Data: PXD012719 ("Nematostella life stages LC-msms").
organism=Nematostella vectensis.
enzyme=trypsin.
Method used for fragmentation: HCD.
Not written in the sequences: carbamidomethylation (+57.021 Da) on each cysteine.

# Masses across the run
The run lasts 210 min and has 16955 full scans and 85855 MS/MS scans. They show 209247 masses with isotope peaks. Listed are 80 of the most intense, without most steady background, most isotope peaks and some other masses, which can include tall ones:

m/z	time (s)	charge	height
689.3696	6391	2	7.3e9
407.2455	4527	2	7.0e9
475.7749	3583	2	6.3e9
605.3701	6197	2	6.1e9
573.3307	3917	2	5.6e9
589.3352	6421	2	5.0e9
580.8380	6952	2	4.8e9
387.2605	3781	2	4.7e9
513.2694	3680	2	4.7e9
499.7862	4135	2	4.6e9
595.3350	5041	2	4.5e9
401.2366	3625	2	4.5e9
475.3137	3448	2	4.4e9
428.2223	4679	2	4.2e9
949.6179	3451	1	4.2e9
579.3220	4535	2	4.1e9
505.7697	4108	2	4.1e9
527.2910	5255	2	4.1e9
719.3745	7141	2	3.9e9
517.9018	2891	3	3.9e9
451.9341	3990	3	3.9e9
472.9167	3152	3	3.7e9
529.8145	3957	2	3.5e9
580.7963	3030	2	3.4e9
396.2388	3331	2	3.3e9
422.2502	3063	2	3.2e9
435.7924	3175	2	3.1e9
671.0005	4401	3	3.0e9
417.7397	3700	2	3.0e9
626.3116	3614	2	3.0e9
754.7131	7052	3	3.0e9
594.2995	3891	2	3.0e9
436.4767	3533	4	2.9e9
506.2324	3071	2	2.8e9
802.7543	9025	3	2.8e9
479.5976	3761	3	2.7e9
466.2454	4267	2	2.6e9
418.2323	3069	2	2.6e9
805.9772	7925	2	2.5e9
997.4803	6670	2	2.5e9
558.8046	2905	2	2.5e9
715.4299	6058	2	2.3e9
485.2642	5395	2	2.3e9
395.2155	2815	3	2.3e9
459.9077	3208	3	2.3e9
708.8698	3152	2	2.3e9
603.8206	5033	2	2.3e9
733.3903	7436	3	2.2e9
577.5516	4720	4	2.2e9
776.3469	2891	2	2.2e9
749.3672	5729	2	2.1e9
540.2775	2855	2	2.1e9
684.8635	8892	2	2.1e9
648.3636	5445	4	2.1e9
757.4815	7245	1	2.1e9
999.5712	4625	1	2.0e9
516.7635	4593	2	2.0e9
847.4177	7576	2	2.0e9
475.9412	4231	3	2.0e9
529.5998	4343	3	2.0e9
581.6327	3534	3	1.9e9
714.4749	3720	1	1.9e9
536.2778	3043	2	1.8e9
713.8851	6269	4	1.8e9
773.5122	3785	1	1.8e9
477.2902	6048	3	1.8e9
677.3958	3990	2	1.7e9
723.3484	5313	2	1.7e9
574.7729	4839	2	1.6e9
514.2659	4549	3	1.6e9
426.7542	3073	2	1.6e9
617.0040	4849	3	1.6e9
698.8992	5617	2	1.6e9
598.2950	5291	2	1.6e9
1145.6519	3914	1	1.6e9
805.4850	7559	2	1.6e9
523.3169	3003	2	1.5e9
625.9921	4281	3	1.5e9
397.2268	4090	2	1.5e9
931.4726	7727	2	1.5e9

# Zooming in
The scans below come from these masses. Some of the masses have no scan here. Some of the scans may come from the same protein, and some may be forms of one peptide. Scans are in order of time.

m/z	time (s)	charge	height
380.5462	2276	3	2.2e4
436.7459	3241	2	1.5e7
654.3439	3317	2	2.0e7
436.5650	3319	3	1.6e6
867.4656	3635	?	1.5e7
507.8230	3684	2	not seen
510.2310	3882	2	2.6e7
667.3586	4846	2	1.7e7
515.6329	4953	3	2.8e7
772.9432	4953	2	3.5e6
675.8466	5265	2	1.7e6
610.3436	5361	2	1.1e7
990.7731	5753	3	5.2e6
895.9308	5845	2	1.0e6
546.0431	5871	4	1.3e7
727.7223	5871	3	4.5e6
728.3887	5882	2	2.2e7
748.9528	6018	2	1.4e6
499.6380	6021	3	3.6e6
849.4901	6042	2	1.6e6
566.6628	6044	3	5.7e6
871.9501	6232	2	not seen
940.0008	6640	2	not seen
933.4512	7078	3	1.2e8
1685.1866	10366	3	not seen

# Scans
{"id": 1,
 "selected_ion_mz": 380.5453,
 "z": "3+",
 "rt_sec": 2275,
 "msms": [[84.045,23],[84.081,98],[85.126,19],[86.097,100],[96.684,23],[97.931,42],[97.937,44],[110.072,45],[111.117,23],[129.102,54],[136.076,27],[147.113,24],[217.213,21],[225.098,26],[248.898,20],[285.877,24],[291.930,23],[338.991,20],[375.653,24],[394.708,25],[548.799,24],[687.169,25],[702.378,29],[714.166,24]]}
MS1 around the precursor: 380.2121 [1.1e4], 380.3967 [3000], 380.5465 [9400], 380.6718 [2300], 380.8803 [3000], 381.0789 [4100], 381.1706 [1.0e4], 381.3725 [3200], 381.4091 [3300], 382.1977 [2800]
Interpretation: no peptide assigned

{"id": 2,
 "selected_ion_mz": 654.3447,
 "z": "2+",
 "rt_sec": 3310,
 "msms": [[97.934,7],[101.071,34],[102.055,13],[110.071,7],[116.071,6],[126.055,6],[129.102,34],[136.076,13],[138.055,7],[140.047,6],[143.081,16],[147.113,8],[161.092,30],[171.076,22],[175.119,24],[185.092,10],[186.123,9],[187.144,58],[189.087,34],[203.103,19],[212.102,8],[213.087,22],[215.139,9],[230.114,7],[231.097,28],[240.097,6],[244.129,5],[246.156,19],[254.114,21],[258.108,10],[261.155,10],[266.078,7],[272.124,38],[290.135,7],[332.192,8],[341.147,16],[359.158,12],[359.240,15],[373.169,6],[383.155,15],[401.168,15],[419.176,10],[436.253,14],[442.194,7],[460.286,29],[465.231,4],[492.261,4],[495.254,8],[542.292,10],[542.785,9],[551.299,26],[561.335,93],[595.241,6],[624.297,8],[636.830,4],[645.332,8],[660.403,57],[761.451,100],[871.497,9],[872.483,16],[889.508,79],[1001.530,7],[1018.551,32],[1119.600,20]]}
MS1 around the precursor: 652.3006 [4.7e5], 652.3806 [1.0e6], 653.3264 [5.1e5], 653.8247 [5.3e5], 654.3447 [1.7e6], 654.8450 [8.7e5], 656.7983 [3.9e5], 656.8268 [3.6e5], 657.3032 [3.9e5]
Interpretation: TSTEQTVTTLAR, 99%
Fragment assignments:
  101.071 imm(Q)
  102.055 imm(E)
  161.092 a2+
  171.076 b2-H2O+
  175.119 y1+
  185.092 TT-H2O internal
  187.144 TL-CO internal
  189.087 b2+
  203.103 TT internal
  212.102 QT-H2O internal
  213.087 TE-H2O internal
  215.139 TL internal
  230.114 QT internal
  231.097 TE internal
  240.097 EQ-H2O internal
  246.156 y2+
  258.108 EQ internal
  272.124 b3-H2O+
  290.135 b3+
  341.147 TEQ-H2O internal
  359.158 TEQ internal
  359.240 y3+
  401.168 b4-H2O+
  419.176 b4+
  436.253 y8-H2O++
  460.286 y4+
  551.299 y10-H2O++
  561.335 y5+
  645.332 precursor-H2O++
  660.403 y6+
  761.451 y7+
  871.497 y8-H2O+
  872.483 y8-NH3+
  889.508 y8+
  1001.530 y9-NH3+
  1018.551 y9+
  1119.600 y10+

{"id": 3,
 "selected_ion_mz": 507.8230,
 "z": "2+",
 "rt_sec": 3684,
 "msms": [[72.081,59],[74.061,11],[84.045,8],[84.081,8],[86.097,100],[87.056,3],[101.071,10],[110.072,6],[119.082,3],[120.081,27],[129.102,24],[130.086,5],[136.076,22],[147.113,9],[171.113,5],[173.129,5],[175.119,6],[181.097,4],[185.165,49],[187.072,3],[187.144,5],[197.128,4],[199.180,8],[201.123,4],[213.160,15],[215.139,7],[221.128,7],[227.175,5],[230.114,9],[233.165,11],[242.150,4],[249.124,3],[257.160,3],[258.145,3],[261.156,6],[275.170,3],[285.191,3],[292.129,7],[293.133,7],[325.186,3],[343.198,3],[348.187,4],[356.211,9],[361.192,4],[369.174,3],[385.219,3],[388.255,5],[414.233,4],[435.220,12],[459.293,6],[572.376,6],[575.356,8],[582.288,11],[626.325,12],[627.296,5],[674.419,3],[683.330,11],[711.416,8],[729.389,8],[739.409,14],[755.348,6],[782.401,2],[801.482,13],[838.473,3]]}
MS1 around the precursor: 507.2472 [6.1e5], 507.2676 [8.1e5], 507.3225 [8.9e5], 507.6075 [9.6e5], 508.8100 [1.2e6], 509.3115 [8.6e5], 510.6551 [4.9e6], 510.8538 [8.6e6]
Interpretation: VITQIALQK via the M+1 peak, 95%
Fragment assignments:
  72.081 imm(V)
  74.061 imm(T)
  84.045 imm(Q-NH3)
  84.081 imm(K-NH3)
  86.097 imm(L/I)
  101.071 imm(Q)
  129.102 y1-H2O+
  130.086 y1-NH3+
  147.113 y1+
  185.165 a2+
  187.144 IT-CO internal
  197.128 IT-H2O internal
  213.160 b2+
  215.139 IT internal
  230.114 TQ internal
  242.150 QI internal
  257.160 y2-H2O+
  258.145 y2-NH3+
  275.170 y2+
  325.186 ITQ-H2O internal
  343.198 ITQ internal
  388.255 y3+
  414.233 TQIA internal
  459.293 y4+
  572.376 y5+
  801.482 y7+

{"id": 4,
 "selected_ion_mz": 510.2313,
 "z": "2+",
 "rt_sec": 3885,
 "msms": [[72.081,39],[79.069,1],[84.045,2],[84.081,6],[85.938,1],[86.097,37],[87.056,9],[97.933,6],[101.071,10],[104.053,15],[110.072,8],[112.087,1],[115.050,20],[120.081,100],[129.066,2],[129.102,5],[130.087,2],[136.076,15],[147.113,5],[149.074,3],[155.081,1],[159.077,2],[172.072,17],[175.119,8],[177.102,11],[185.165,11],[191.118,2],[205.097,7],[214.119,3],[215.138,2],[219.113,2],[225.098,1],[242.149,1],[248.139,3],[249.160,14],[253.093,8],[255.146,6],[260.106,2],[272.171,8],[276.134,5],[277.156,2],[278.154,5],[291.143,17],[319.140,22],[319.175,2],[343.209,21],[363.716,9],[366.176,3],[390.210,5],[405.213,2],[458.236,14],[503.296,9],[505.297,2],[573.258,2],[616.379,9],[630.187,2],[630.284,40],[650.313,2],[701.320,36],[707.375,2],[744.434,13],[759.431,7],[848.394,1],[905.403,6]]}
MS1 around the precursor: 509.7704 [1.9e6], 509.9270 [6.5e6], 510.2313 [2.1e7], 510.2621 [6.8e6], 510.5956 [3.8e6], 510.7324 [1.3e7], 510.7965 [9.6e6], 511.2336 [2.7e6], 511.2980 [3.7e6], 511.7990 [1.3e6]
Interpretation: no confident match

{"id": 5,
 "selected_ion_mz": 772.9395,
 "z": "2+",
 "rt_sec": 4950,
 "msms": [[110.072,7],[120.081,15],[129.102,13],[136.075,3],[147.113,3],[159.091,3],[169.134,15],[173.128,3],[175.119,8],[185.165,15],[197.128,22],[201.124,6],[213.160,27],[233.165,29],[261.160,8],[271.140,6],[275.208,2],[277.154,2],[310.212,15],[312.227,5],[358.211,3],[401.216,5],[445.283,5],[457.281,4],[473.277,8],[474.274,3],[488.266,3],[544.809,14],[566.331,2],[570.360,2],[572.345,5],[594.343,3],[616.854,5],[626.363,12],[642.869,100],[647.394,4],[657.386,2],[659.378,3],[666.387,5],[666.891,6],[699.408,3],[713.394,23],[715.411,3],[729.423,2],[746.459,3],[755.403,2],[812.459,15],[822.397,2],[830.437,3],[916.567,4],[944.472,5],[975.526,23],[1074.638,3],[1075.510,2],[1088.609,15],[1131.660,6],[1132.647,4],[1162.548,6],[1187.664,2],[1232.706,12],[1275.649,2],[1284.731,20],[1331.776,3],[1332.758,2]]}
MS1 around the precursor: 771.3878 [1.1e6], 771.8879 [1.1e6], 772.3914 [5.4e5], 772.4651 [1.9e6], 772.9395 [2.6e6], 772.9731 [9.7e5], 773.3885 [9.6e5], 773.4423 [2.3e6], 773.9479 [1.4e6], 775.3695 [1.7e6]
Interpretation: FIPVLYVSPKPER, 90%
Fragment assignments:
  120.081 imm(F)
  136.075 imm(Y)
  169.134 PV-CO internal
  175.119 y1+
  197.128 PV internal
  233.165 a2+
  261.160 b2+
  277.154 LY internal
  310.212 IPV internal
  358.211 b3+
  401.216 y3+
  457.281 b4+
  473.277 PVLY internal
  488.266 y8++
  544.809 y9++
  570.360 b5+
  572.345 PVLYV internal
  594.343 y10++
  626.363 y5+
  642.869 y11++
  659.378 PVLYVS internal
  699.408 y12++
  713.394 y6+
  715.411 b6-H2O+
  812.459 y7+
  975.526 y8+
  1088.609 y9+
  1284.731 y11+
Likely interfering peptide: VLVTGGTGLVGMALKK, 2+, precursor 772.46. Ions: y1+ 147.113, b2+ 213.160, y2+ 275.208, b3+ 312.227, y6+ 647.394, y7+ 746.459, y9+ 916.567, y11+ 1074.638, y12+ 1131.660, y13+ 1232.706, y14+ 1331.776

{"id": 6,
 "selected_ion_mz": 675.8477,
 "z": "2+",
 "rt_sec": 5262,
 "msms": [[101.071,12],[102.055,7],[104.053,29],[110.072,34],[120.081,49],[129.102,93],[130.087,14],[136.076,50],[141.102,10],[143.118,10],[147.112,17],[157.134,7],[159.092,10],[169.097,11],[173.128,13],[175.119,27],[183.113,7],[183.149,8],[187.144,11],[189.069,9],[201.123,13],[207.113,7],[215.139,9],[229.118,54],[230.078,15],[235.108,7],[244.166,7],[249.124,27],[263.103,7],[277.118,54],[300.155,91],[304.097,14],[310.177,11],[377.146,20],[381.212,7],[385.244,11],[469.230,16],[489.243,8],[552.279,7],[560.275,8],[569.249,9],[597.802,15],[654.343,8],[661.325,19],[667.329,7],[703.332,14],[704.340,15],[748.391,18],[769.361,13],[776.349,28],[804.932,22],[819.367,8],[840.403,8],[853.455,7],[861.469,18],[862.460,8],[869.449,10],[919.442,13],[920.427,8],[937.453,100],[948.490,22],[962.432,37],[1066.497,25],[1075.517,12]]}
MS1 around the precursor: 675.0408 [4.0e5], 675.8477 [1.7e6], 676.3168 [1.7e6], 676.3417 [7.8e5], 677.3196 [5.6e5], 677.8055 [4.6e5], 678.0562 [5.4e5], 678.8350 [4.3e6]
Interpretation: LDALPASLAYCR via the M+1 peak, 99%
Fragment assignments:
  136.076 imm(Y)
  175.119 y1+
  201.123 a2+
  229.118 b2+
  300.155 b3+
  469.230 y8++
  569.249 y4+
  769.361 y6+
  840.403 y7+
  919.442 y8-H2O+
  920.427 y8-NH3+
  937.453 y8+

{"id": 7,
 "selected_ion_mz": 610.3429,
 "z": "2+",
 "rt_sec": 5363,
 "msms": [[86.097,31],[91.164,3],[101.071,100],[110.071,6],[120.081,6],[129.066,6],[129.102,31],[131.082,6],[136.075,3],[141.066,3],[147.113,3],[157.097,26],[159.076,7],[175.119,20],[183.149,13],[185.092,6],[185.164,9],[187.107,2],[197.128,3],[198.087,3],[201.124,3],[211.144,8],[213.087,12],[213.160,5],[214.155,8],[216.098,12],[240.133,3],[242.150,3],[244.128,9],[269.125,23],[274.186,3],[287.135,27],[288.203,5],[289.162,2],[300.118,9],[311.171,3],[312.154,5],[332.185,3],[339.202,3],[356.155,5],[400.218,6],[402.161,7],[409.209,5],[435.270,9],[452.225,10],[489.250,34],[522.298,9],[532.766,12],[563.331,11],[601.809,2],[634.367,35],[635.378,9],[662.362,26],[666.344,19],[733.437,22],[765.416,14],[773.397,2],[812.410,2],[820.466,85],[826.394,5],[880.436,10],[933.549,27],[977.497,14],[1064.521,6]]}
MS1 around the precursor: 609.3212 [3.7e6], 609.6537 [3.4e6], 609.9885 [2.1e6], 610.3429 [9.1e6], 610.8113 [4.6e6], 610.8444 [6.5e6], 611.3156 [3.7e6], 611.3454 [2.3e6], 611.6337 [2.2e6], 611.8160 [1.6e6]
Interpretation: ASQISVAQFIR, 99%
Fragment assignments:
  86.097 imm(L/I)
  101.071 imm(Q)
  120.081 imm(F)
  131.082 a2+
  141.066 b2-H2O+
  159.076 b2+
  175.119 y1+
  187.107 SV internal
  198.087 SQ-H2O internal
  201.124 IS internal
  214.155 QI-CO internal
  216.098 SQ internal
  242.150 QI internal
  269.125 b3-H2O+
  287.135 b3+
  288.203 y2+
  400.218 b4+
  435.270 y3+
  522.298 y9-H2O++
  563.331 y4+
  634.367 y5+
  733.437 y6+
  820.466 y7+
  933.549 y8+

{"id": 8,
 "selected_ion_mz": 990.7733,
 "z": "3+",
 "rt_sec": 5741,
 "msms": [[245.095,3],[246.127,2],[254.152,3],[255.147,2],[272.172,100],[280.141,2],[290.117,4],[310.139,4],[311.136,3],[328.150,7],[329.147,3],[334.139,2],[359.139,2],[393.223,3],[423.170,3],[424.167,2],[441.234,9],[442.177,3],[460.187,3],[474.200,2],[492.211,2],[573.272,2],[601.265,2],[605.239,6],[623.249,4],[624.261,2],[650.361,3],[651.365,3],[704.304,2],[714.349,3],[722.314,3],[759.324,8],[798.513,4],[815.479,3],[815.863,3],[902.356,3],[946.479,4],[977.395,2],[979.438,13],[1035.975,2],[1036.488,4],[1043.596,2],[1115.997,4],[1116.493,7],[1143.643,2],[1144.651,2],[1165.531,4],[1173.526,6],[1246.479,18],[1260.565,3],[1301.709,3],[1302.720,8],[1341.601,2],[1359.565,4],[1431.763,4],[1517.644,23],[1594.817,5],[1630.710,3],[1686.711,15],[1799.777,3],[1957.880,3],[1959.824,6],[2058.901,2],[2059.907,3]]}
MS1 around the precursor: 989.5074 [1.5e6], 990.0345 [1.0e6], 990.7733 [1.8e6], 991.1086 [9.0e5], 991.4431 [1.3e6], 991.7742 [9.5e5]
Interpretation: SAMSTYVCLPTELPCSPTSSNHYDPR, 90%
Fragment assignments:
  255.147 y2-NH3+
  272.172 y2+
  290.117 b3+
  310.139 PTE-H2O internal
  328.150 PTE internal
  359.139 b4-H2O+
  423.170 YVC internal
  441.234 LPTE internal
  442.177 PCSP internal
  460.187 b5-H2O+
  623.249 b6-H2O+
  722.314 b7-H2O+
  759.324 y13++
  815.863 y14++
  979.438 y17++
  1035.975 y18++
  1115.997 y19++
  1116.493 y19++ isotope
  1165.531 y20++
  1173.526 y10+
  1260.565 y11+
  1517.644 y13+
  1957.880 y17+

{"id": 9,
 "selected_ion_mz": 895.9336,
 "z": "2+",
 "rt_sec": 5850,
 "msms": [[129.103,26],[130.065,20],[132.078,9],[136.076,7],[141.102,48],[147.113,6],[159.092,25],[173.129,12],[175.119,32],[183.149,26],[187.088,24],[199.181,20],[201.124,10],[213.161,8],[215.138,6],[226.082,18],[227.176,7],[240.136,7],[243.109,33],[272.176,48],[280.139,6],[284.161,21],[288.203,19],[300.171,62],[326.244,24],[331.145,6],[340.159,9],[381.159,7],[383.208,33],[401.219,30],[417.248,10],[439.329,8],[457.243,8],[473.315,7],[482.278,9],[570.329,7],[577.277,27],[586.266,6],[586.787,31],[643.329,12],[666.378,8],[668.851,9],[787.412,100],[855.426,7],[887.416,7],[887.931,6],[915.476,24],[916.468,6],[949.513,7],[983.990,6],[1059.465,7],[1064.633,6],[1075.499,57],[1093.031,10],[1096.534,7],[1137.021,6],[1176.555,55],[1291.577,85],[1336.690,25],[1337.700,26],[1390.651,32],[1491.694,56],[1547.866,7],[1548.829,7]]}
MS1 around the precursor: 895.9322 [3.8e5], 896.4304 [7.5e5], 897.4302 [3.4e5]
Interpretation: LWTVDTCQPICEIR, 99%
Fragment assignments:
  159.092 imm(W)
  173.129 TV-CO internal
  175.119 y1+
  201.124 TV internal
  272.176 a2+
  288.203 y2+
  300.171 b2+
  383.208 b3-H2O+
  401.219 b3+
  417.248 y3+
  482.278 b4-H2O+
  577.277 y4+
  787.412 y6+
  887.416 precursor-NH3++
  915.476 y7+
  1075.499 y8+
  1176.555 y9+
  1291.577 y10+
  1390.651 y11+
  1491.694 y12+

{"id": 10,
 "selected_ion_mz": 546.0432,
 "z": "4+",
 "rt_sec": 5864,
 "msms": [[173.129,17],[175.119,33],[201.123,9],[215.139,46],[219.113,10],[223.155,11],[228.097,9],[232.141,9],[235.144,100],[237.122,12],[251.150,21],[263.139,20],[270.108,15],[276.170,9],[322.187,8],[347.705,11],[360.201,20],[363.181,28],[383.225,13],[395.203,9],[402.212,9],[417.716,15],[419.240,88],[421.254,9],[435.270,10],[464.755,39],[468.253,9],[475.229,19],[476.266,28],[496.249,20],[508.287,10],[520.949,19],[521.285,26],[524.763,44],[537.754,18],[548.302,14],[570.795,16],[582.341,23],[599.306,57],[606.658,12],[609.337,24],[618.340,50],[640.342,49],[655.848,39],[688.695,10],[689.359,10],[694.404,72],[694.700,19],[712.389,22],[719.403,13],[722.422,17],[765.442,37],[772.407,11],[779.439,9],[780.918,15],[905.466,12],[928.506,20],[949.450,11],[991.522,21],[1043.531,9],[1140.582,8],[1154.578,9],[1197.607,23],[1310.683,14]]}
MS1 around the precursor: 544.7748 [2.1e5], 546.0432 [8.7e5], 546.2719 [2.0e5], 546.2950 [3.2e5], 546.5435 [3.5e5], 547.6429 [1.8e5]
Interpretation: VYTSGLHLIGPDYAFKPFR, 99%
Fragment assignments:
  175.119 y1+
  219.113 AF internal
  223.155 LH-CO internal
  232.141 y5+++
  235.144 a2+
  251.150 LH internal
  263.139 b2+
  270.108 GPD internal
  276.170 FK internal
  322.187 y2+
  347.705 y5++
  383.225 y6++
  395.203 SGLH internal
  402.212 y3-NH3+
  419.240 y3+
  421.254 GLHL internal
  464.755 y7++
  520.949 y13+++
  521.285 b10++
  570.795 y9++
  599.306 y10++
  606.658 y16+++
  640.342 y17+++
  655.848 y11++
  694.404 y5+
  694.700 y18+++
  712.389 y12++
  765.442 y6+
  772.407 y13-NH3++
  780.918 y13++
  928.506 y7+
  1043.531 y8+
  1140.582 y9+
  1197.607 y10+
  1310.683 y11+

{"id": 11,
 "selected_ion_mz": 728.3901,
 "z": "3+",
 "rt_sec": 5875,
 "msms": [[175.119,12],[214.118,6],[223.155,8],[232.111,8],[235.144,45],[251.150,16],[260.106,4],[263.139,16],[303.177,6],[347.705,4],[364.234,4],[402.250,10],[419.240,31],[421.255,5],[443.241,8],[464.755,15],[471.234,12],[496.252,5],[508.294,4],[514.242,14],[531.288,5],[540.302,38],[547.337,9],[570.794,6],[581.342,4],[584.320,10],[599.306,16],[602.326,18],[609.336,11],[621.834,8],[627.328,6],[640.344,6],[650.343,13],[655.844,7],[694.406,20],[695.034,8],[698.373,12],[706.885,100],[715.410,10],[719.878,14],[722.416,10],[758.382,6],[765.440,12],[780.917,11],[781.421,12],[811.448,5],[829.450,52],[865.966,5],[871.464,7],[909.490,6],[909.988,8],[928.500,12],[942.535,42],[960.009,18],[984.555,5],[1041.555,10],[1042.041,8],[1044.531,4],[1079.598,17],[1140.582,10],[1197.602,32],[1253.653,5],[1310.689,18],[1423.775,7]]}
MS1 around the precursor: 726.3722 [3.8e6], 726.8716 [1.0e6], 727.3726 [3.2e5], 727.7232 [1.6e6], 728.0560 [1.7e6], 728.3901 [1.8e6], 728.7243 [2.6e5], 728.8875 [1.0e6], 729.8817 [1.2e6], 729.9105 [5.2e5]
Interpretation: VYTSGLHLIGPDYAFKPFR via the M+2 peak, 99%
Fragment assignments:
  175.119 y1+
  235.144 a2+
  263.139 b2+
  347.705 y5++
  364.234 LHL internal
  419.240 y3+
  421.255 GLHL internal
  464.755 y7++
  547.337 y4+
  570.794 y9++
  599.306 y10++
  627.328 b12++
  640.344 y17+++
  655.844 y11++
  694.406 y5+
  758.382 b7+
  765.440 y6+
  780.917 y13++
  781.421 y13++ isotope
  865.966 y15++
  871.464 b8+
  909.490 y16++
  909.988 y16++ isotope
  928.500 y7+
  960.009 y17++
  984.555 b9+
  1140.582 y9+
  1197.602 y10+
  1253.653 b12+
  1310.689 y11+
  1423.775 y12+

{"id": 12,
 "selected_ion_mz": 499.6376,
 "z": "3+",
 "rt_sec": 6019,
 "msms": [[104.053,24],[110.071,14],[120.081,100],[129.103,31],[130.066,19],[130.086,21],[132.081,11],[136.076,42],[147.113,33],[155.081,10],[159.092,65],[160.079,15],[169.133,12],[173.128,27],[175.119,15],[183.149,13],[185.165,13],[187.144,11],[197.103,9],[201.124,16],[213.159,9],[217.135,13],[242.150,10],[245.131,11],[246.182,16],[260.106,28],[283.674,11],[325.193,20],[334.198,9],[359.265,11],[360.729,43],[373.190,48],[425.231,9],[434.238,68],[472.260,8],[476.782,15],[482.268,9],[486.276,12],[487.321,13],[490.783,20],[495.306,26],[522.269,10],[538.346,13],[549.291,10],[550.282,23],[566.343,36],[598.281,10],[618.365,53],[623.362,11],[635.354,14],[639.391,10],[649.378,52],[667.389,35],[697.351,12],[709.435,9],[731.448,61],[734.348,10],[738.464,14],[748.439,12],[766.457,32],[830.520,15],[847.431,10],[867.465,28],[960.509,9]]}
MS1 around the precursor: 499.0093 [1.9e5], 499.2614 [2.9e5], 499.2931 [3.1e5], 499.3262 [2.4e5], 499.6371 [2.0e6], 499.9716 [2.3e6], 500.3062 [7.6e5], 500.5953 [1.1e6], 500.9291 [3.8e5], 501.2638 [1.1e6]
Interpretation: GRPLAATVLMQIVK, 99%
Fragment assignments:
  104.053 imm(M)
  129.103 y1-H2O+
  130.086 y1-NH3+
  147.113 y1+
  197.103 b2-NH3+
  246.182 y2+
  283.674 b6++
  325.193 b7-H2O++
  334.198 b7++
  359.265 y3+
  373.190 LMQ internal
  472.260 VLMQ internal
  486.276 LMQI internal
  487.321 y4+
  495.306 b5+
  538.346 a6+
  566.343 b6+
  618.365 y5+
  639.391 a7+
  649.378 b7-H2O+
  667.389 b7+
  731.448 y6+
  738.464 a8+
  748.439 b8-H2O+
  766.457 b8+
  830.520 y7+

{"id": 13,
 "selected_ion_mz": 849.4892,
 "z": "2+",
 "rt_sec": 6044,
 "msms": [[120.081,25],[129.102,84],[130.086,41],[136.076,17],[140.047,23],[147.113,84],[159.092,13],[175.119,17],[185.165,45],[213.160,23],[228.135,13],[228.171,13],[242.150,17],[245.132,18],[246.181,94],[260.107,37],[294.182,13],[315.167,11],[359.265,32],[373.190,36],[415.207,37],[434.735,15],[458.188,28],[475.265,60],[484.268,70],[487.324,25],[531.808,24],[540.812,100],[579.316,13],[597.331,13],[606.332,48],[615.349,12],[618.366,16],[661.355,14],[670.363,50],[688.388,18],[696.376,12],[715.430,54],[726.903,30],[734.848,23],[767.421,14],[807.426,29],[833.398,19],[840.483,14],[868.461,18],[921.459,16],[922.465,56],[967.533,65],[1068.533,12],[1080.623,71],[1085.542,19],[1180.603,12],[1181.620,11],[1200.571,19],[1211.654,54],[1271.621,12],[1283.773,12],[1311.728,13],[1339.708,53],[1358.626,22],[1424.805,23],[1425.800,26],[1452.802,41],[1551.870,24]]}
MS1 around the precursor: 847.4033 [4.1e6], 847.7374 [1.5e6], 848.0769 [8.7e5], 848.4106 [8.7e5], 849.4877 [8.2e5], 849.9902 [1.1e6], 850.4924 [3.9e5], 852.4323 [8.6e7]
Against scan 12, this peptide measures about 201.07 Da heavier. Recurring here: scan 12's y1+, y2+, y3+, y4+ and y5+. Shifted by that mass, divided by the ion's charge: that scan's b5+ to 696.376 (b8+ here), b6+ to 767.421 (b9+ here), b7+ to 868.461 (b10+ here), b7++ to 434.735 (b10++ here), b8+ to 967.533 (b11+ here).
Interpretation: GSGGRPLAATVLMQIVK, 99%
Fragment assignments:
  129.102 y1-H2O+
  130.086 y1-NH3+
  147.113 y1+
  185.165 VL-CO internal
  213.160 VL internal
  228.171 y2-H2O+
  242.150 QI internal
  245.132 LM internal
  246.181 y2+
  260.107 MQ internal
  359.265 y3+
  373.190 LMQ internal
  415.207 b5+
  434.735 b10++
  475.265 b11-H2O++
  484.268 b11++
  487.324 y4+
  531.808 b12-H2O++
  540.812 b12++
  597.331 b13-H2O++
  606.332 b13++
  618.366 y5+
  661.355 b14-H2O++
  670.363 b14++
  696.376 b8+
  726.903 b15++
  767.421 b9+
  840.483 precursor-H2O++
  868.461 b10+
  967.533 b11+
  1080.623 b12+
  1211.654 b13+
  1283.773 y12+
  1311.728 a14+
  1339.708 b14+
  1424.805 a15+
  1425.800 a15+ isotope
  1452.802 b15+
  1551.870 b16+

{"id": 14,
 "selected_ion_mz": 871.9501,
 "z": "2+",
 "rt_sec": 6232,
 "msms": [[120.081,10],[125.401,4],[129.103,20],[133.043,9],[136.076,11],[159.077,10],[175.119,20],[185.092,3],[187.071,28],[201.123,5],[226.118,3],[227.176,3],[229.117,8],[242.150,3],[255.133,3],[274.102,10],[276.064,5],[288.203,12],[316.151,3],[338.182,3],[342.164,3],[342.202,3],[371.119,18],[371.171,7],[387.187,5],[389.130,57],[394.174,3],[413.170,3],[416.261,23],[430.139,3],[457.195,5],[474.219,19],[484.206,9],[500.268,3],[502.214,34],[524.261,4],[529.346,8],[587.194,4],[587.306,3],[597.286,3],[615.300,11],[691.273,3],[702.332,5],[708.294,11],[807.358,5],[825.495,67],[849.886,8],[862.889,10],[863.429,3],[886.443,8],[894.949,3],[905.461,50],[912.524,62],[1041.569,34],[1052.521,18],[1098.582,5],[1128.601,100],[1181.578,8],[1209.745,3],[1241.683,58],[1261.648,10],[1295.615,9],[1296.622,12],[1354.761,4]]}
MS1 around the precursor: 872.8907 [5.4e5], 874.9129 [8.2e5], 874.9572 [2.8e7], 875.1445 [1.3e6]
Interpretation: DASDILSESPQAIQLR, 99%
Fragment assignments:
  159.077 a2+
  175.119 y1+
  185.092 SP internal
  187.071 b2+
  201.123 LS internal
  226.118 PQ internal
  227.176 IL internal
  229.117 DI internal
  242.150 IQ internal
  274.102 b3+
  288.203 y2+
  316.151 SDI internal
  342.202 DIL internal
  371.119 b4-H2O+
  387.187 ASDI internal
  389.130 b4+
  416.261 y3+
  474.219 a5+
  484.206 b5-H2O+
  502.214 b5+
  529.346 y4+
  587.306 a6+
  597.286 b6-H2O+
  615.300 b6+
  702.332 b7+
  825.495 y7+
  863.429 precursor-NH3++
  912.524 y8+
  1041.569 y9+
  1128.601 y10+
  1241.683 y11+
  1354.761 y12+

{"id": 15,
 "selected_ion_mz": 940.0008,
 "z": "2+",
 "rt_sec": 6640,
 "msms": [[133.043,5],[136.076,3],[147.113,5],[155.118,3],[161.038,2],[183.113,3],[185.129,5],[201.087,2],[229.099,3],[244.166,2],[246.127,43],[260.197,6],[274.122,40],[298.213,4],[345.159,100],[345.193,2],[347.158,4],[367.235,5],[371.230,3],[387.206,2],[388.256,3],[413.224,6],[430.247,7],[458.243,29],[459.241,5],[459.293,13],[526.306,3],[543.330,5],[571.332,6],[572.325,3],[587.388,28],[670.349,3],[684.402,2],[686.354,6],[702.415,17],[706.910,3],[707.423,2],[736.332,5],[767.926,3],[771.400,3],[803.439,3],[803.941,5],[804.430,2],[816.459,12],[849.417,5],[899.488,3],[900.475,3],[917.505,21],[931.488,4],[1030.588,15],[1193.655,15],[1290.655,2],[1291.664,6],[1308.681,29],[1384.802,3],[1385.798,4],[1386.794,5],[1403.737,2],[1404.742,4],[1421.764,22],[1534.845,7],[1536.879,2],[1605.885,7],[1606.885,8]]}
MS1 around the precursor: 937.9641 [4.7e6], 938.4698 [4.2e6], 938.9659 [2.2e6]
Interpretation: CVAKLPFTDNPRYVAK, 35%
Fragment assignments:
  133.043 a1+
  136.076 imm(Y)
  147.113 y1+
  459.241 b4+
  572.325 b5+
  816.459 b7+
  899.488 b8-H2O+
  900.475 b8-NH3+
  917.505 b8+
  931.488 precursor-NH3++
  1290.655 y11-NH3+
  1403.737 y12-NH3+
  1404.742 y12-NH3+ isotope

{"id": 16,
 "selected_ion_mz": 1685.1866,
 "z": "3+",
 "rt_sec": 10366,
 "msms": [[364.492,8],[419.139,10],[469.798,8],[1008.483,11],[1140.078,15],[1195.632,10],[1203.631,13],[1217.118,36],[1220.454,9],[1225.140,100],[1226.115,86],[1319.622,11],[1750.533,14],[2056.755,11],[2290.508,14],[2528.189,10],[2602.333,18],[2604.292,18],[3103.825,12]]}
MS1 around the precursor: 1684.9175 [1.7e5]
Interpretation: no peptide assigned

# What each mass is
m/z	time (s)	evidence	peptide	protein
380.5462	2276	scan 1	unlabelled	-
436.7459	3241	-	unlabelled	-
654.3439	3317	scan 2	TSTEQTVTTLAR	Uncharacterized protein (A7SAP7)
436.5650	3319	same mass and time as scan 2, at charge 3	TSTEQTVTTLAR	Uncharacterized protein (A7SAP7)
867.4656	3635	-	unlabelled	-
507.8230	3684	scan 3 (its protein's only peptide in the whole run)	VITQIALQK via the M+1 peak	Uncharacterized protein (A7RG57) (rests on one peptide)
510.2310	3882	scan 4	unlabelled	-
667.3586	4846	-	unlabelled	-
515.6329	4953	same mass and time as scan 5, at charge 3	FIPVLYVSPKPER	Uncharacterized protein (A7SAP7)
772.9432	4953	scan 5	FIPVLYVSPKPER	Uncharacterized protein (A7SAP7)
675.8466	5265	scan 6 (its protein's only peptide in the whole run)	LDALPASLAYCR via the M+1 peak	E3 ubiquitin-protein ligase LRSAM1 (A7RYU6) (rests on one peptide)
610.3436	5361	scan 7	ASQISVAQFIR	Band 7 domain-containing protein (A7RM36)
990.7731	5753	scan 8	SAMSTYVCLPTELPCSPTSSNHYDPR	Uncharacterized protein (A7SAP7)
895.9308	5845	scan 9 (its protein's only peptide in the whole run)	LWTVDTCQPICEIR	Uncharacterized protein (A7RL82) (rests on one peptide)
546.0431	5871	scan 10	VYTSGLHLIGPDYAFKPFR	Band 7 domain-containing protein (A7RM36)
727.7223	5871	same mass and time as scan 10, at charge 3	VYTSGLHLIGPDYAFKPFR	Band 7 domain-containing protein (A7RM36)
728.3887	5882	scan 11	VYTSGLHLIGPDYAFKPFR via the M+2 peak	Band 7 domain-containing protein (A7RM36)
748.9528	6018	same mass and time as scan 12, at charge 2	GRPLAATVLMQIVK	Uncharacterized protein (A7SAP7)
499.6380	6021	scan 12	GRPLAATVLMQIVK	Uncharacterized protein (A7SAP7)
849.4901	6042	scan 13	GSGGRPLAATVLMQIVK	Uncharacterized protein (A7SAP7)
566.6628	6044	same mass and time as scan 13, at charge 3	GSGGRPLAATVLMQIVK	Uncharacterized protein (A7SAP7)
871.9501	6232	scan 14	DASDILSESPQAIQLR	Band 7 domain-containing protein (A7RZ13)
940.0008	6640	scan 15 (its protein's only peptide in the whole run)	CVAKLPFTDNPRYVAK (only a guess)	Uncharacterized protein (A7RW74), if the peptide is right (rests on one peptide)
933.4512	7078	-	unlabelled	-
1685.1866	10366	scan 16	unlabelled	-

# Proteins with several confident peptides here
- Scans 2, 5, 8, 12 and 13: 5 peptides of Uncharacterized protein (NEMVEDRAFT_v1g244012, A7SAP7). These scans cover residues 31-43, 171-199 and 229-254 of its 299 residues.
- Scans 7, 10 and 11: 2 peptides of Band 7 domain-containing protein (NEMVEDRAFT_v1g231988, A7RM36). These scans cover residues 2426-2444 and 2507-2517 of its 2700 residues.